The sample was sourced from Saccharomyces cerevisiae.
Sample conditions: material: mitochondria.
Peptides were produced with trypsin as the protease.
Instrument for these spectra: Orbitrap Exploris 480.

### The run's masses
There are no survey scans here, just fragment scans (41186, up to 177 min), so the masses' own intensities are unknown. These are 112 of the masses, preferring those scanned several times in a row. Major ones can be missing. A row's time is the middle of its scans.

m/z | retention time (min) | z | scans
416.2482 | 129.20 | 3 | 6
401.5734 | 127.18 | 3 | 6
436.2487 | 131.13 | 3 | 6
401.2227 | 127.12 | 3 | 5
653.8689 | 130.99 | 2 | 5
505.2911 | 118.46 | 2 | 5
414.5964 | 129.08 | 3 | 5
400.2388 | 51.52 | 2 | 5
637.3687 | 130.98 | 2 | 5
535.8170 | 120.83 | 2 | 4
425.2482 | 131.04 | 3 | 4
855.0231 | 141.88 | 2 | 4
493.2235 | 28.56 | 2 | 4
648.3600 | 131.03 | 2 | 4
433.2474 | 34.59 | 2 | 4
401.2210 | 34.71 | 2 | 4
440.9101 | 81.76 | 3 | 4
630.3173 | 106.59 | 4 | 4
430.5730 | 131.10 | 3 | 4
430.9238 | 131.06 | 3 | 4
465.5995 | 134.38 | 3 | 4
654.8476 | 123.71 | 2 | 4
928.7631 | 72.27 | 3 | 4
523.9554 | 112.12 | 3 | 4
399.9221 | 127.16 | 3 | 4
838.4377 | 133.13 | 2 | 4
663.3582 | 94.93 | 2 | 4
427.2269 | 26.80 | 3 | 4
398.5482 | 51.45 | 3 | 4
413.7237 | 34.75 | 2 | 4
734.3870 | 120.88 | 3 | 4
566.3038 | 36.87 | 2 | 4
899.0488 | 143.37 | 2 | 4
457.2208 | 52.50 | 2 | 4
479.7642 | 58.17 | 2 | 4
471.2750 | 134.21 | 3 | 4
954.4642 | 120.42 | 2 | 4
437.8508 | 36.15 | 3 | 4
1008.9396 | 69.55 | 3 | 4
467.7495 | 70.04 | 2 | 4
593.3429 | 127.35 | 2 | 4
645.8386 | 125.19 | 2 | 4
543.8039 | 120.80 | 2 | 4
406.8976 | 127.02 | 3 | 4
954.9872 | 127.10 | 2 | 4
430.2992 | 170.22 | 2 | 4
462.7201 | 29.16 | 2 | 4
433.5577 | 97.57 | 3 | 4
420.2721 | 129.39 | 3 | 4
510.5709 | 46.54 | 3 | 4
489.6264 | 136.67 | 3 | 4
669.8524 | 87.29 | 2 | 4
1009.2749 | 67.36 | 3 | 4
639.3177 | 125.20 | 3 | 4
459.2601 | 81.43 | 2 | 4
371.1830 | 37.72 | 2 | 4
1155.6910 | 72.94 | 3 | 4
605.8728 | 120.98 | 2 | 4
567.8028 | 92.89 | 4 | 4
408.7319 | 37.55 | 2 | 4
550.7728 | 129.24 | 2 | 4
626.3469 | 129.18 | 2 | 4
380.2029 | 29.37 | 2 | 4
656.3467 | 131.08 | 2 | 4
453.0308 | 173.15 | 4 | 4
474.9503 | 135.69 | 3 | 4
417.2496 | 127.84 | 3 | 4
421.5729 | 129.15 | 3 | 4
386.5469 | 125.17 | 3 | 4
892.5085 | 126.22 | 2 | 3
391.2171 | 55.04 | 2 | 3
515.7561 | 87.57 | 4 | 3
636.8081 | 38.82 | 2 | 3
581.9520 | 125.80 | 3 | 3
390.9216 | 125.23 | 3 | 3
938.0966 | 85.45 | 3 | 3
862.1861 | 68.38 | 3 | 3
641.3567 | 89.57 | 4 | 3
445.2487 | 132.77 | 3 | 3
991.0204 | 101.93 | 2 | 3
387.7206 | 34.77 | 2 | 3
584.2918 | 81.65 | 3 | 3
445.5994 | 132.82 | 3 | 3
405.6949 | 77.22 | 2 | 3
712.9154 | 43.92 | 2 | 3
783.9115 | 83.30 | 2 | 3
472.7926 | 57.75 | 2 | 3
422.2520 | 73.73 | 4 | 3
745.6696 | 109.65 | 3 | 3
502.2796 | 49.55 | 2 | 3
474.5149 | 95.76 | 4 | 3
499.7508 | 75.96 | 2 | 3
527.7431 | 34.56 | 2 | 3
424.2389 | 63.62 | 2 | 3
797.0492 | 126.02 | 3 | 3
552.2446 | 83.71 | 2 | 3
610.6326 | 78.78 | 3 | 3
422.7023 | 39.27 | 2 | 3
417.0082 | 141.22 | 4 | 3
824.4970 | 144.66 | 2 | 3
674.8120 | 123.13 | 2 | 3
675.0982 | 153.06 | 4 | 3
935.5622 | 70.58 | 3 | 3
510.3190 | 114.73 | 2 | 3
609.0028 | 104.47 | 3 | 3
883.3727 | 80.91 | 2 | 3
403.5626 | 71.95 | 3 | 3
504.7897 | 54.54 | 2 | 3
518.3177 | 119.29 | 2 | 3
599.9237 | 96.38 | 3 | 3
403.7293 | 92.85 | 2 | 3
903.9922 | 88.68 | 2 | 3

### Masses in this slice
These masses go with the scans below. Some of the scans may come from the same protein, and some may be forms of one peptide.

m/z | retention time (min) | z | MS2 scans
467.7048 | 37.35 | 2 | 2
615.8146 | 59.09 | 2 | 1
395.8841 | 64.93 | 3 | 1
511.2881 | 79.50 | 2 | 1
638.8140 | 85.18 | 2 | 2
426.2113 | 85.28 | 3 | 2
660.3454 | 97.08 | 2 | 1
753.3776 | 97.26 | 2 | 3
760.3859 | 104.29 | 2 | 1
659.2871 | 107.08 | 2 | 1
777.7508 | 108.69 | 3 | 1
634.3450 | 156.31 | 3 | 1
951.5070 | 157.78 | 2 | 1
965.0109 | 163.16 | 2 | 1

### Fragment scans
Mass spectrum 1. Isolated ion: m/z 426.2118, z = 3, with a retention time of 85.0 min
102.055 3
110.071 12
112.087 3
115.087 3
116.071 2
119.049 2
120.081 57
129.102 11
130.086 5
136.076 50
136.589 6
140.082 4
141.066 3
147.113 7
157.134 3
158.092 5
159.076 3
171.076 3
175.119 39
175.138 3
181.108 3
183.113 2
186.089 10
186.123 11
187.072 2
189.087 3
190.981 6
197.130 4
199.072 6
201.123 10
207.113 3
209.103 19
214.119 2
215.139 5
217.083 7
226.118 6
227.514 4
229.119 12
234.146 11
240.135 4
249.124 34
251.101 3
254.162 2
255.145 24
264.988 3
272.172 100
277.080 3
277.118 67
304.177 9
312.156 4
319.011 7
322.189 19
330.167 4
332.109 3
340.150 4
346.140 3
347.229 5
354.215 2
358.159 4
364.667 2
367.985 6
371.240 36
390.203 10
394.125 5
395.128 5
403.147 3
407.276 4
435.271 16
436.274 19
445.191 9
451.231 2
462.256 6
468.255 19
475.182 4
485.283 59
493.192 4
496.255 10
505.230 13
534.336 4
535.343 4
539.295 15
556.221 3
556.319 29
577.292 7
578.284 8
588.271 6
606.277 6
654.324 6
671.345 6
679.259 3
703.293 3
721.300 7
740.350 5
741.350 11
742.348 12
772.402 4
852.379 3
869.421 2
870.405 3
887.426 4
Leading candidate: FEIDTDANVPR
Confidence: 99%
Protein: ATP synthase subunit gamma, mitochondrial (ATP3, P38077)
Peak annotations:
102.055: E immonium
112.087: R-NH3 immonium
120.081: F immonium
136.589: y2^2
158.092: y1-NH3
159.076: int. DA-CO
175.119: y1
186.089: int. AN
186.123: y3^2
187.072: int. DA
189.087: int. DT-CO
197.130: int. VP
199.072: int. DT-H2O
201.123: int. ID-CO
214.119: int. NV
217.083: int. DT
229.119: int. ID
249.124: a2
254.162: y2-H2O
255.145: y2-NH3
272.172: y2
277.118: b2
312.156: int. IDT-H2O
330.167: int. IDT
332.109: int. DTD
340.150: int. EID-H2O
354.215: y3-NH3
358.159: int. EID
371.240: y3
390.203: b3
403.147: int. DTDA
445.191: int. IDTD
468.255: y4-NH3
485.283: y4
505.230: b4
539.295: y5-NH3
556.319: y5
578.284: a5
588.271: b5-H2O
606.277: b5
654.324: y6-NH3
671.345: y6
703.293: b6-H2O
721.300: b6
772.402: y7
869.421: y8-H2O
870.405: y8-NH3
887.426: y8
Probably mixed in: HALIVYDDLSK (3+), giving y1 147.113, b2 209.103, y2 234.146, b3 322.189, y3 347.229, b4 435.271, y4 462.256, b5 534.336, y6 740.350

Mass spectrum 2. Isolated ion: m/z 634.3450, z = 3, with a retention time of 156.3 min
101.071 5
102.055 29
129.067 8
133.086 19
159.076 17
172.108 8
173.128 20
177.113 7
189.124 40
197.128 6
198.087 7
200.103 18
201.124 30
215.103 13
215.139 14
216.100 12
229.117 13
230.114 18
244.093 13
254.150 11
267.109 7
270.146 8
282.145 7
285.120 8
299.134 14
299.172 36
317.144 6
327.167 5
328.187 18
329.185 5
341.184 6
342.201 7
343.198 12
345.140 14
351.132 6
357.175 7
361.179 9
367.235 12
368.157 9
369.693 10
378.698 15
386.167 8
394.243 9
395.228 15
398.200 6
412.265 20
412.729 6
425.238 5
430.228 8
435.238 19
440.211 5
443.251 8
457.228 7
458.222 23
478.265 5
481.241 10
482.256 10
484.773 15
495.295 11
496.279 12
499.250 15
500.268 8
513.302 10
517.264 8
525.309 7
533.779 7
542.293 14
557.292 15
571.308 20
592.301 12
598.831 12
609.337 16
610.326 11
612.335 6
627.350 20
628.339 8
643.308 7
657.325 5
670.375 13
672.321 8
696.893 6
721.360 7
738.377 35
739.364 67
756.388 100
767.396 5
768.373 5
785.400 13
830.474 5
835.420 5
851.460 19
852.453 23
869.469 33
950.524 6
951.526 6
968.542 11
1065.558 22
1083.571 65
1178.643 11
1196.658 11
Leading candidate: QAVITNELVDIITGASSLG
Confidence: 99%
Protein: ATP synthase subunit gamma, mitochondrial (ATP3, P38077)
Peak annotations:
101.071: a1
102.055: E immonium
129.067: int. GA
159.076: int. TG
172.108: a2
173.128: int. SL-CO
189.124: y2
197.128: int. IT-H2O
198.087: int. TN-H2O
200.103: b2
201.124: int. SL
215.103: int. VD
215.139: int. IT
216.100: int. TN
229.117: int. DI
230.114: int. TGA
244.093: int. NE
282.145: b3-NH3
299.172: b3
317.144: int. TGAS
328.187: int. LVD
329.185: int. ITN
342.201: int. ELV
343.198: int. ITGA
345.140: int. TNE
357.175: int. NEL
394.243: b4-H2O
395.228: b4-NH3
443.251: int. DIIT
457.228: int. ELVD
458.222: int. ITNE
495.295: b5-H2O
496.279: b5-NH3
513.302: b5
592.301: y7
609.337: b6-H2O
610.326: b6-NH3
627.350: b6
628.339: prec-H2O^3
738.377: b7-H2O
739.364: b7-NH3
756.388: b7
851.460: b8-H2O
852.453: b8-NH3
869.469: b8
950.524: b9-H2O
951.526: b9-NH3
968.542: b9
1065.558: b10-H2O
1083.571: b10
1178.643: b11-H2O
1196.658: b11

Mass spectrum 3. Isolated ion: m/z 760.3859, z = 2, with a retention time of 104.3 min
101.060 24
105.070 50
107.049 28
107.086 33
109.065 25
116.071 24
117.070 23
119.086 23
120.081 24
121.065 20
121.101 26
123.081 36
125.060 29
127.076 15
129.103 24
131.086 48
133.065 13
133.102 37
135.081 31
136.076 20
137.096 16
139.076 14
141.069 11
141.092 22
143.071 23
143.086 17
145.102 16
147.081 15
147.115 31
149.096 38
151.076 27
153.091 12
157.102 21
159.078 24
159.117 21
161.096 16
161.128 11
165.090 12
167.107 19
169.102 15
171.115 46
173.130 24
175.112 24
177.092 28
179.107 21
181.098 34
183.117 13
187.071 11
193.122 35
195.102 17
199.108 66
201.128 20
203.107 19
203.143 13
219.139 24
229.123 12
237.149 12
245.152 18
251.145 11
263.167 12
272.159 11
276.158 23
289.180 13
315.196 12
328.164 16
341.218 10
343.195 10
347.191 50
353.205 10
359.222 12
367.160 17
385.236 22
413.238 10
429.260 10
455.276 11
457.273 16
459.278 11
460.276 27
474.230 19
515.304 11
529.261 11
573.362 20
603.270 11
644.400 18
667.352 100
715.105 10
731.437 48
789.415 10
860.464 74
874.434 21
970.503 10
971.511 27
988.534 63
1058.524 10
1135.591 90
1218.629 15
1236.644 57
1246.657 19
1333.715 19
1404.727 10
Leading candidate: not identified

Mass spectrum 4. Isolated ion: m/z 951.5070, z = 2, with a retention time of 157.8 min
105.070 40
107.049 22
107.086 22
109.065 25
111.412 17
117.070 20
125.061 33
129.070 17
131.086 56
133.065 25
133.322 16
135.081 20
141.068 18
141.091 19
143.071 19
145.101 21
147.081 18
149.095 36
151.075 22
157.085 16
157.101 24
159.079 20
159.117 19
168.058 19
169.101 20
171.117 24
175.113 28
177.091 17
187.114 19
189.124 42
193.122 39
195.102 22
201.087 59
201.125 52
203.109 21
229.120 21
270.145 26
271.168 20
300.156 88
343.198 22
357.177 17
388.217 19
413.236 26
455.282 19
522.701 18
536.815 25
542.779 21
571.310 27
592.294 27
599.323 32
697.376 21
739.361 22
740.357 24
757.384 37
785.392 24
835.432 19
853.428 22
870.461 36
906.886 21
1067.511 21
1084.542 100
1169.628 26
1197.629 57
Against scan 2, this peptide measures about 0.99 Da heavier. The peaks in common include scan 2's y2 and y7. Moved by the same mass: that scan's b2 to 201.087, b3 to 300.156, b7 to 757.384, b8 to 870.461, b10 to 1084.542.
Leading candidate: Q(deam)AVITNELVDIITGASSLG
Confidence: 90%
Protein: ATP synthase subunit gamma, mitochondrial (ATP3, P38077)
Peak annotations:
189.124: y2
201.087: b2
300.156: b3
343.198: int. ITGA
357.177: int. NEL
413.236: b4
592.294: y7
739.361: b7-H2O
740.357: b7-NH3
757.384: b7
853.428: b8-NH3
870.461: b8
1067.511: b10-NH3
1084.542: b10
1197.629: b11

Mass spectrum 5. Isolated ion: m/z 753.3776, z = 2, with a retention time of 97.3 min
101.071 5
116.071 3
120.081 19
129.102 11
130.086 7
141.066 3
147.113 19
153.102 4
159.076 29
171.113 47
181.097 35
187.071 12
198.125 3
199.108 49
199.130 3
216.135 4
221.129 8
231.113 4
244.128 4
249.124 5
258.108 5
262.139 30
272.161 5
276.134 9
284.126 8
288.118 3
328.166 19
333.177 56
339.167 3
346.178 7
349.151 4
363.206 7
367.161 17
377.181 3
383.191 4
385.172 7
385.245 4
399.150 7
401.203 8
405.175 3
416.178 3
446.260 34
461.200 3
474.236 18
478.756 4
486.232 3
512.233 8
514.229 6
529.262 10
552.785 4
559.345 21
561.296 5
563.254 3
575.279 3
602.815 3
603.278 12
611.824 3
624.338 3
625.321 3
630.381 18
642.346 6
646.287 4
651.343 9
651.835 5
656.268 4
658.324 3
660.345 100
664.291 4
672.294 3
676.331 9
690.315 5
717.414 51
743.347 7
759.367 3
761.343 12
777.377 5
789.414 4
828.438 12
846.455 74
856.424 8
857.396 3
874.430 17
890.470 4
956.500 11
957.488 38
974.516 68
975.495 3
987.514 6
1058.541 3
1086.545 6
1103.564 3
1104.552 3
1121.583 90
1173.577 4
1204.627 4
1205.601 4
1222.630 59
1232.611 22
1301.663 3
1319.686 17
Leading candidate: DAPTFQESALIADK
Confidence: 99%
Protein: ATP synthase subunit gamma, mitochondrial (ATP3, P38077)
Peak annotations:
101.071: Q immonium
120.081: F immonium
129.102: y1-H2O
130.086: y1-NH3
147.113: y1
159.076: a2
171.113: int. PT-CO
181.097: int. PT-H2O
187.071: b2
199.108: int. PT
221.129: int. TF-CO
231.113: int. TF-H2O
244.128: y2-H2O
249.124: int. TF
258.108: int. QE
262.139: y2
272.161: int. SAL
276.134: int. FQ
284.126: b3
288.118: int. ESA
328.166: int. PTF-H2O
333.177: y3
346.178: int. PTF
367.161: b4-H2O
377.181: int. TFQ
385.172: b4
385.245: int. SALI
401.203: int. ESAL
405.175: int. FQE
416.178: int. QESA
446.260: y4
474.236: int. PTFQ
478.756: y9-H2O^2
514.229: b5-H2O
552.785: y10-NH3^2
559.345: y5
561.296: y10^2
602.815: y11-H2O^2
603.278: int. PTFQE
611.824: y11^2
630.381: y6
651.343: y12-H2O^2
651.835: y12-NH3^2
660.345: y12^2
717.414: y7
828.438: y8-H2O
846.455: y8
956.500: y9-H2O
957.488: y9-NH3
974.516: y9
1103.564: y10-H2O
1104.552: y10-NH3
1121.583: y10
1173.577: b11
1204.627: y11-H2O
1205.601: y11-NH3
1222.630: y11
1301.663: y12-H2O
1319.686: y12

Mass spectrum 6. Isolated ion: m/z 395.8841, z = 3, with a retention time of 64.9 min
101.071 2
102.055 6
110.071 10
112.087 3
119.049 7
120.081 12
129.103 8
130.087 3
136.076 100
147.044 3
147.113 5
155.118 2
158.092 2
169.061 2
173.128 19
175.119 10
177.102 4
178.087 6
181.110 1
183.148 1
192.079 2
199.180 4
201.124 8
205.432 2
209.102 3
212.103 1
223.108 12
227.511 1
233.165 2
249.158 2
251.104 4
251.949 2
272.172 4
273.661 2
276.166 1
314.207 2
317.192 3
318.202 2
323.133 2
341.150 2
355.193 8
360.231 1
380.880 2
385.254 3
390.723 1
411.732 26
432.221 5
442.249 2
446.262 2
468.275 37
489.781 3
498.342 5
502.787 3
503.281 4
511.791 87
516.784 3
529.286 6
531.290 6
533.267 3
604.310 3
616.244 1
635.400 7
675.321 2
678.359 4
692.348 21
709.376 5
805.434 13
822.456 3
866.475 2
Leading candidate: YSILYNRTR
Confidence: 99%
Protein: ATP synthase subunit gamma, mitochondrial (ATP3, P38077)
Peak annotations:
112.087: R-NH3 immonium
136.076: Y immonium
158.092: y1-NH3
173.128: int. SI-CO
175.119: y1
201.124: int. SI
223.108: a2
251.104: b2
273.661: y4^2
276.166: y2
314.207: int. SIL
355.193: y5^2
411.732: y6^2
468.275: y7^2
502.787: y8-H2O^2
503.281: y8-NH3^2
511.791: y8^2
529.286: y4-NH3
692.348: y5-NH3
709.376: y5
805.434: y6-NH3
822.456: y6

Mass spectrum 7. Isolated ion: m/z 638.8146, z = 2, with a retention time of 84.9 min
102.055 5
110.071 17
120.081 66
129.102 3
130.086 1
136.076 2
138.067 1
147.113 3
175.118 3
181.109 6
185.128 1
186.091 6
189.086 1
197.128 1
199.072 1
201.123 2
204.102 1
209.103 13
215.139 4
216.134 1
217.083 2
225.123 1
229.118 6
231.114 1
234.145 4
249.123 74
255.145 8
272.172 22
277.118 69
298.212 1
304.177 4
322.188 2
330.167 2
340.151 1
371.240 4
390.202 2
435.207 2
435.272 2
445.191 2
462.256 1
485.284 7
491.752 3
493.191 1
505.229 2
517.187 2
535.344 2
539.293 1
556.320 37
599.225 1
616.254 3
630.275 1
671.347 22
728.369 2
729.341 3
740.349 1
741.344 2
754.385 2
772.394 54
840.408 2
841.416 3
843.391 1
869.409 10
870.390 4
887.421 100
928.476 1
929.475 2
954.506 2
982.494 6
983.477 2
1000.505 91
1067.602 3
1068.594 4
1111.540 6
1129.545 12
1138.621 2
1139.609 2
Same neutral mass as scan 1, in a different charge state and at about the same time. Recurring here: that scan's y1, y2, y3, y4, y5, y6, y7 and y8.
Leading candidate: FEIDTDANVPR
Confidence: 99%
Protein: ATP synthase subunit gamma, mitochondrial (ATP3, P38077)
Peak annotations:
102.055: E immonium
120.081: F immonium
175.118: y1
189.086: int. DT-CO
197.128: int. VP
199.072: int. DT-H2O
201.123: int. ID-CO
217.083: int. DT
229.118: int. ID
249.123: a2
255.145: y2-NH3
272.172: y2
277.118: b2
330.167: int. IDT
371.240: y3
390.202: b3
435.207: y8-H2O^2
445.191: int. IDTD
485.284: y4
491.752: y9-H2O^2
505.229: b4
539.293: y5-NH3
556.320: y5
671.347: y6
754.385: y7-H2O
772.394: y7
869.409: y8-H2O
870.390: y8-NH3
887.421: y8
982.494: y9-H2O
983.477: y9-NH3
1000.505: y9
1111.540: y10-H2O
1129.545: y10
Probably mixed in: HALIVYDDLSK (2+), giving y1 147.113, b2 209.103, y2 234.145, b3 322.188, b4 435.272, y4 462.256, y6 740.349

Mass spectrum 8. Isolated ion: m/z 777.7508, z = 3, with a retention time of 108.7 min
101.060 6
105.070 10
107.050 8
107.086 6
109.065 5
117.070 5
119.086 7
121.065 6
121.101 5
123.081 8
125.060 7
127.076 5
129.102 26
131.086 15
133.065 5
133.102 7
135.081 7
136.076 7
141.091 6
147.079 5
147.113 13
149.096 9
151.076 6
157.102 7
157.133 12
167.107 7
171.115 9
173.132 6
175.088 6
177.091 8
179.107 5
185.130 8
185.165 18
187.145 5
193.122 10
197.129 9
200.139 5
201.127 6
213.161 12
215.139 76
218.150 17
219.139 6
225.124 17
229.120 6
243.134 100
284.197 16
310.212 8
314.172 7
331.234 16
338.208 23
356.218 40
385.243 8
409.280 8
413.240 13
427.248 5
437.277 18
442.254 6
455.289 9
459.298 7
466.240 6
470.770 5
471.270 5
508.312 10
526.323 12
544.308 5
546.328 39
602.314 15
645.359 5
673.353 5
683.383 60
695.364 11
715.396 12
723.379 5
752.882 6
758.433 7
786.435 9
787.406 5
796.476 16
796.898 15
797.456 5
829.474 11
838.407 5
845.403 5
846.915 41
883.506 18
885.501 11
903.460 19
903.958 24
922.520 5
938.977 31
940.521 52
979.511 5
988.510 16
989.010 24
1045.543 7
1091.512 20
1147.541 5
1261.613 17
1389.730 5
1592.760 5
Leading candidate: ELIVAITSDKGLC(triox)GSIHSQLAK
Confidence: 90%
Protein: ATP synthase subunit gamma, mitochondrial (ATP3, P38077)
Peak annotations:
129.102: y1-H2O
147.113: y1
157.133: int. AI-CO
171.115: int. VA
185.130: int. AI
185.165: int. IV-CO
200.139: y2-H2O
201.127: y2-NH3
213.161: int. IV
215.139: a2
218.150: y2
225.124: b2-H2O
243.134: b2
284.197: int. IVA
331.234: y3
338.208: b3-H2O
356.218: b3
385.243: int. VAIT
437.277: b4-H2O
442.254: y8^2
455.289: b4
459.298: y4
466.240: int. IHSQ
470.770: y9^2
471.270: y9^2 13C
508.312: b5-H2O
526.323: b5
546.328: y5
683.383: y6
695.364: y13^2
752.882: y14^2
796.476: y7
838.407: y16-NH3^2
846.915: y16^2
883.506: y8
903.460: y17^2
903.958: y17^2 13C
922.520: y9-H2O
938.977: y18^2
940.521: y9
979.511: y19-H2O^2
988.510: y19^2
989.010: y19^2 13C
1091.512: y10
1261.613: y12
1389.730: y13

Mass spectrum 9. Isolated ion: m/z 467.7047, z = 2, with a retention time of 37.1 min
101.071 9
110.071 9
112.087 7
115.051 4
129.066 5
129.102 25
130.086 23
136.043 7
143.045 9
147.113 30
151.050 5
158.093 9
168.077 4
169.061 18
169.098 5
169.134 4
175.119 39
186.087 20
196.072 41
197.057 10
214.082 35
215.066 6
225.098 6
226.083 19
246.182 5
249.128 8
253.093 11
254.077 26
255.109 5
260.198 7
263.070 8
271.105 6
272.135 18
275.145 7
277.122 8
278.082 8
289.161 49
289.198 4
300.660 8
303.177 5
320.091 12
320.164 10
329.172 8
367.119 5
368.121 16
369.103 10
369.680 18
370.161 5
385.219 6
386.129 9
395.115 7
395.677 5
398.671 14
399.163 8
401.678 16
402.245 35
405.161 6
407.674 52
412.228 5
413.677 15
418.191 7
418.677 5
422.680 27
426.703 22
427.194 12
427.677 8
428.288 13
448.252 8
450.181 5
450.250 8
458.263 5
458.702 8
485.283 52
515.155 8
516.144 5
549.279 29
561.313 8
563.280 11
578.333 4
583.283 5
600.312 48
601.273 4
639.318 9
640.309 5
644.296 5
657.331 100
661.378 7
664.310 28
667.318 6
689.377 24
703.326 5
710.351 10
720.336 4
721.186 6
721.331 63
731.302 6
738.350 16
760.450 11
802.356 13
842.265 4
Leading candidate: (fo)-NAGDM(ox)INR
Confidence: 80%
Alternatives: another sequence or form (prob. 20%)
Protein: ATP synthase subunit gamma, mitochondrial (ATP3, P38077), if the peptide is right
Peak annotations:
112.087: R-NH3 immonium
115.051: a1
143.045: b1
158.093: y1-NH3
175.119: y1
186.087: a2
196.072: b2-H2O
197.057: b2-NH3
214.082: b2
253.093: b3-H2O
254.077: b3-NH3
271.105: b3
272.135: y2-NH3
275.145: y4^2
289.161: y2
320.091: int. GDM(ox)
368.121: b4-H2O
369.103: b4-NH3
385.219: y3-NH3
386.129: b4
402.245: y3
458.702: prec-H2O^2
485.283: y4-CH4SO
515.155: b5-H2O
516.144: b5-NH3
549.279: y4
600.312: y5-CH4SO
657.331: y6-CH4SO
664.310: y5
703.326: y6-H2O
721.331: y6

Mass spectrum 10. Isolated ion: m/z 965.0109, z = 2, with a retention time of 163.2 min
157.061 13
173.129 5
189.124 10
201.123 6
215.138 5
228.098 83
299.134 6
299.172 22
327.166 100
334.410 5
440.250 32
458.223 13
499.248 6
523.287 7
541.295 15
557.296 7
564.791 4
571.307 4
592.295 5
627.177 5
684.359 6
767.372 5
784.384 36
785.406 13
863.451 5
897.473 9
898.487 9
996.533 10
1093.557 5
Relative to scan 2, this peptide measures about 27.99 Da heavier. The peaks in common include that scan's y2 and y7. Shifted by that mass: that scan's b2 to 228.098, b3 to 327.166, b5 to 541.295, b7 to 784.384, b8 to 897.473.
Leading candidate: (fo)-QAVITNELVDIITGASSLG
Confidence: 90%
Protein: ATP synthase subunit gamma, mitochondrial (ATP3, P38077)
Peak annotations:
157.061: b1
173.129: int. SL-CO
189.124: y2
201.123: int. SL
215.138: int. IT
228.098: b2
299.172: a3
327.166: b3
440.250: b4
458.223: int. ITNE
523.287: b5-H2O
541.295: b5
592.295: y7
784.384: b7
897.473: b8
996.533: b9
1093.557: b10-H2O

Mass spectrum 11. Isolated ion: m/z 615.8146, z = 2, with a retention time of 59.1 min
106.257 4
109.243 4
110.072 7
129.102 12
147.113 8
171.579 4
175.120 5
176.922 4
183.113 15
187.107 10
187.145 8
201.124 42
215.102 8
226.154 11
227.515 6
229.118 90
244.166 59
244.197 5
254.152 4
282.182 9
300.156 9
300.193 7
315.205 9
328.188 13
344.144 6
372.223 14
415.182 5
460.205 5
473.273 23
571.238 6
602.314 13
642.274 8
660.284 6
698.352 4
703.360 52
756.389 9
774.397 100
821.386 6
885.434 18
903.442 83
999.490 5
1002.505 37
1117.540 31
Leading candidate: LDVEATETGAPK
Confidence: 99%
Protein: ATP synthase subunit gamma, mitochondrial (ATP3, P38077)
Peak annotations:
129.102: y1-H2O
147.113: y1
187.107: int. DV-CO
201.124: a2
215.102: int. DV
226.154: y2-H2O
229.118: b2
244.166: y2
300.156: int. VEA
300.193: a3
315.205: y3
328.188: b3
344.144: int. DVE
372.223: y4
415.182: int. DVEA
473.273: y5
602.314: y6
703.360: y7
756.389: y8-H2O
774.397: y8
885.434: y9-H2O
903.442: y9
1002.505: y10
1117.540: y11

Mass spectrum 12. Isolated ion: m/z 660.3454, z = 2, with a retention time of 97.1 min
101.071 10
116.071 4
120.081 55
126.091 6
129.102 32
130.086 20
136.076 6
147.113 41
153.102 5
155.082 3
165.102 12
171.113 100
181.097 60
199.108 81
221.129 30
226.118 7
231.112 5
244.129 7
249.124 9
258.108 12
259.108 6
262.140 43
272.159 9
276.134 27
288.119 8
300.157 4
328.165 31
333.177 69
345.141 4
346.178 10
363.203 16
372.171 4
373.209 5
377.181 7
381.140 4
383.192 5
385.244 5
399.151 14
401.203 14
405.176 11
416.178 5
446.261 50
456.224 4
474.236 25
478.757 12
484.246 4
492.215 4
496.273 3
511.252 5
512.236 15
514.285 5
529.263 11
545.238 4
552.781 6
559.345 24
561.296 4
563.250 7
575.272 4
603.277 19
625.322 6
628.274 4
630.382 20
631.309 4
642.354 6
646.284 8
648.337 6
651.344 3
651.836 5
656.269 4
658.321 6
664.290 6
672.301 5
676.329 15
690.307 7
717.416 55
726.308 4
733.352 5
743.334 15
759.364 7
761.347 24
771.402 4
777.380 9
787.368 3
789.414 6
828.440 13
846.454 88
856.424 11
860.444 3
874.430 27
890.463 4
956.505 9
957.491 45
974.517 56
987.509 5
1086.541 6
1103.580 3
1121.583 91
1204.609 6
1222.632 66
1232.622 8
Relative to scan 5, this peptide measures about 186.06 Da lighter. The peaks in common include that scan's y5, y6, y7, y8, y9, y10, y10^2 and y11. Moved by the same mass: scan 5's b4 to 199.108 (b2 here), b11 to 987.509 (b9 here).
Leading candidate: PTFQESALIADK
Confidence: 99%
Protein: ATP synthase subunit gamma, mitochondrial (ATP3, P38077)
Peak annotations:
101.071: Q immonium
120.081: F immonium
129.102: y1-H2O
130.086: y1-NH3
147.113: y1
171.113: a2
181.097: b2-H2O
199.108: b2
221.129: int. TF-CO
231.112: int. TF-H2O
244.129: y2-H2O
249.124: int. TF
258.108: int. QE
262.140: y2
272.159: int. SAL
276.134: int. FQ
288.119: int. ESA
300.157: int. IAD
328.165: b3-H2O
333.177: y3
345.141: int. QES
346.178: b3
377.181: int. TFQ
385.244: int. SALI
401.203: int. ESAL
405.176: int. FQE
416.178: int. QESA
446.261: y4
456.224: b4-H2O
474.236: b4
478.757: y9-H2O^2
552.781: y10-NH3^2
559.345: y5
561.296: y10^2
603.277: b5
630.382: y6
651.344: prec-H2O^2
651.836: prec-NH3^2
672.301: b6-H2O
690.307: b6
717.416: y7
733.352: a7
743.334: b7-H2O
761.347: b7
828.440: y8-H2O
846.454: y8
856.424: b8-H2O
874.430: b8
956.505: y9-H2O
957.491: y9-NH3
974.517: y9
987.509: b9
1103.580: y10-H2O
1121.583: y10
1222.632: y11

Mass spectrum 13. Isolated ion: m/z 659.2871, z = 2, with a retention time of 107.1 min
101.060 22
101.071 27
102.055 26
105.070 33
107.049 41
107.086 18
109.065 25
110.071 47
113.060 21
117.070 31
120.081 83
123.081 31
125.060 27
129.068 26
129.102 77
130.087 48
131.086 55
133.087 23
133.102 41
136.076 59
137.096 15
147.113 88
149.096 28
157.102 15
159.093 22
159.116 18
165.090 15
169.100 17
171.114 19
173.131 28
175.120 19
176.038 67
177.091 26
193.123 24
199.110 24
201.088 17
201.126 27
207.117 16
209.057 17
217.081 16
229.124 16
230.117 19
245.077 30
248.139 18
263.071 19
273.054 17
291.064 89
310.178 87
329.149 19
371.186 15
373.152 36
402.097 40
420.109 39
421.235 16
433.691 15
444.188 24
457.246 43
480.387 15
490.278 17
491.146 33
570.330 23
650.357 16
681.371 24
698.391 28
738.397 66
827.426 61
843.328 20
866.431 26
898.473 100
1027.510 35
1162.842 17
Leading candidate: (fo)-M(ox)DEAEQLFYK
Confidence: 90%
Protein: ATP synthase subunit gamma, mitochondrial (ATP3, P38077)
Peak annotations:
101.071: Q immonium
102.055: E immonium
120.081: F immonium
129.102: y1-H2O
130.087: y1-NH3
136.076: Y immonium
147.113: y1
176.038: b1
201.088: int. EA
217.081: int. DE-CO
245.077: int. DE
263.071: a2
273.054: b2-H2O
291.064: b2
310.178: y2
329.149: int. AEQ
402.097: b3-H2O
420.109: b3
457.246: y3
491.146: b4
570.330: y4
681.371: y5-NH3
698.391: y5
827.426: y6
843.328: b7-H2O
898.473: y7
1027.510: y8

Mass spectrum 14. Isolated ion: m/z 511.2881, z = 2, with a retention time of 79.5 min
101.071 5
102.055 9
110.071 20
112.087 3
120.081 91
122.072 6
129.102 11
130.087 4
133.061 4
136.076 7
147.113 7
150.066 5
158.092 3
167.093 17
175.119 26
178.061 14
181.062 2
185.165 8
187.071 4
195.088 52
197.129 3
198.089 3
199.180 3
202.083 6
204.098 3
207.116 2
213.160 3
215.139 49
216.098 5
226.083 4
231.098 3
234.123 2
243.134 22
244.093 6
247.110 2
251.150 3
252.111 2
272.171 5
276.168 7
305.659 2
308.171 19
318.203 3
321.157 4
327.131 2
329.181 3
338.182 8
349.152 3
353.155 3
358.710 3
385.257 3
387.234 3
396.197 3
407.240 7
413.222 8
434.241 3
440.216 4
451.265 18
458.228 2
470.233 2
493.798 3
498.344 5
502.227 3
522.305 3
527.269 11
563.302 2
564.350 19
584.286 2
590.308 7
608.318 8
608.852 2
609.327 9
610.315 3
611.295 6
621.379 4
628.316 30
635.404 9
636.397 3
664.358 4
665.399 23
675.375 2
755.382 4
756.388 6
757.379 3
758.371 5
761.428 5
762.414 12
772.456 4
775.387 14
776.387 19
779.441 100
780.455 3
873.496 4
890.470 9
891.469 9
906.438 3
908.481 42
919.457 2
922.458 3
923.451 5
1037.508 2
Leading candidate: LENTLLYR
Confidence: 99%
Protein: Uncharacterized protein YLR283W, mitochondrial (YLR283W, Q05867)
Peak annotations:
102.055: E immonium
112.087: R-NH3 immonium
136.076: Y immonium
158.092: y1-NH3
175.119: y1
215.139: a2
243.134: b2
321.157: y2-NH3
329.181: a3
338.182: y2
434.241: y3-NH3
440.216: b4-H2O
451.265: y3
458.228: b4
564.350: y4
665.399: y5
761.428: y6-H2O
762.414: y6-NH3
779.441: y6
890.470: y7-H2O
891.469: y7-H2O 13C
908.481: y7
Probably mixed in: GHLVSNFFTNHTR (3+), giving b2 195.088, y2 276.168, b3 308.171, b4 407.240, y3 413.222, y4 527.269, b6 608.318, y5 628.316, b7 755.382, y6 775.387, y7 922.458

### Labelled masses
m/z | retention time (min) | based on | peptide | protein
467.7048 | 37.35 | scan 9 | (fo)-NAGDM(ox)INR (uncertain) | ATP3, if the peptide is right
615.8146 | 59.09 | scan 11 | LDVEATETGAPK | ATP3
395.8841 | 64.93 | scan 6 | YSILYNRTR | ATP3
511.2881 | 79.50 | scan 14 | LENTLLYR | YLR283W
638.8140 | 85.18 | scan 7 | FEIDTDANVPR | ATP3
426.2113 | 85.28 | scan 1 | FEIDTDANVPR | ATP3
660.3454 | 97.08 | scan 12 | PTFQESALIADK | ATP3
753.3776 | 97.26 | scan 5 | DAPTFQESALIADK | ATP3
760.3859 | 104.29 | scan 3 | not assigned | -
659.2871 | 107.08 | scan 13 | (fo)-M(ox)DEAEQLFYK | ATP3
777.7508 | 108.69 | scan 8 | ELIVAITSDKGLC(triox)GSIHSQLAK | ATP3
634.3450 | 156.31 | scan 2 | QAVITNELVDIITGASSLG | ATP3
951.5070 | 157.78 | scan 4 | Q(deam)AVITNELVDIITGASSLG | ATP3
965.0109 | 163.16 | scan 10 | (fo)-QAVITNELVDIITGASSLG | ATP3

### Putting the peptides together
- Scans 1, 2, 4, 5, 6, 7, 8, 10, 11, 12 and 13: 8 peptides of ATP synthase subunit gamma, mitochondrial (ATP3, P38077). These scans cover residues 77-86, 93-126, 169-182, 230-240 and 284-311 of its 311 residues. Scan 9 may belong here too.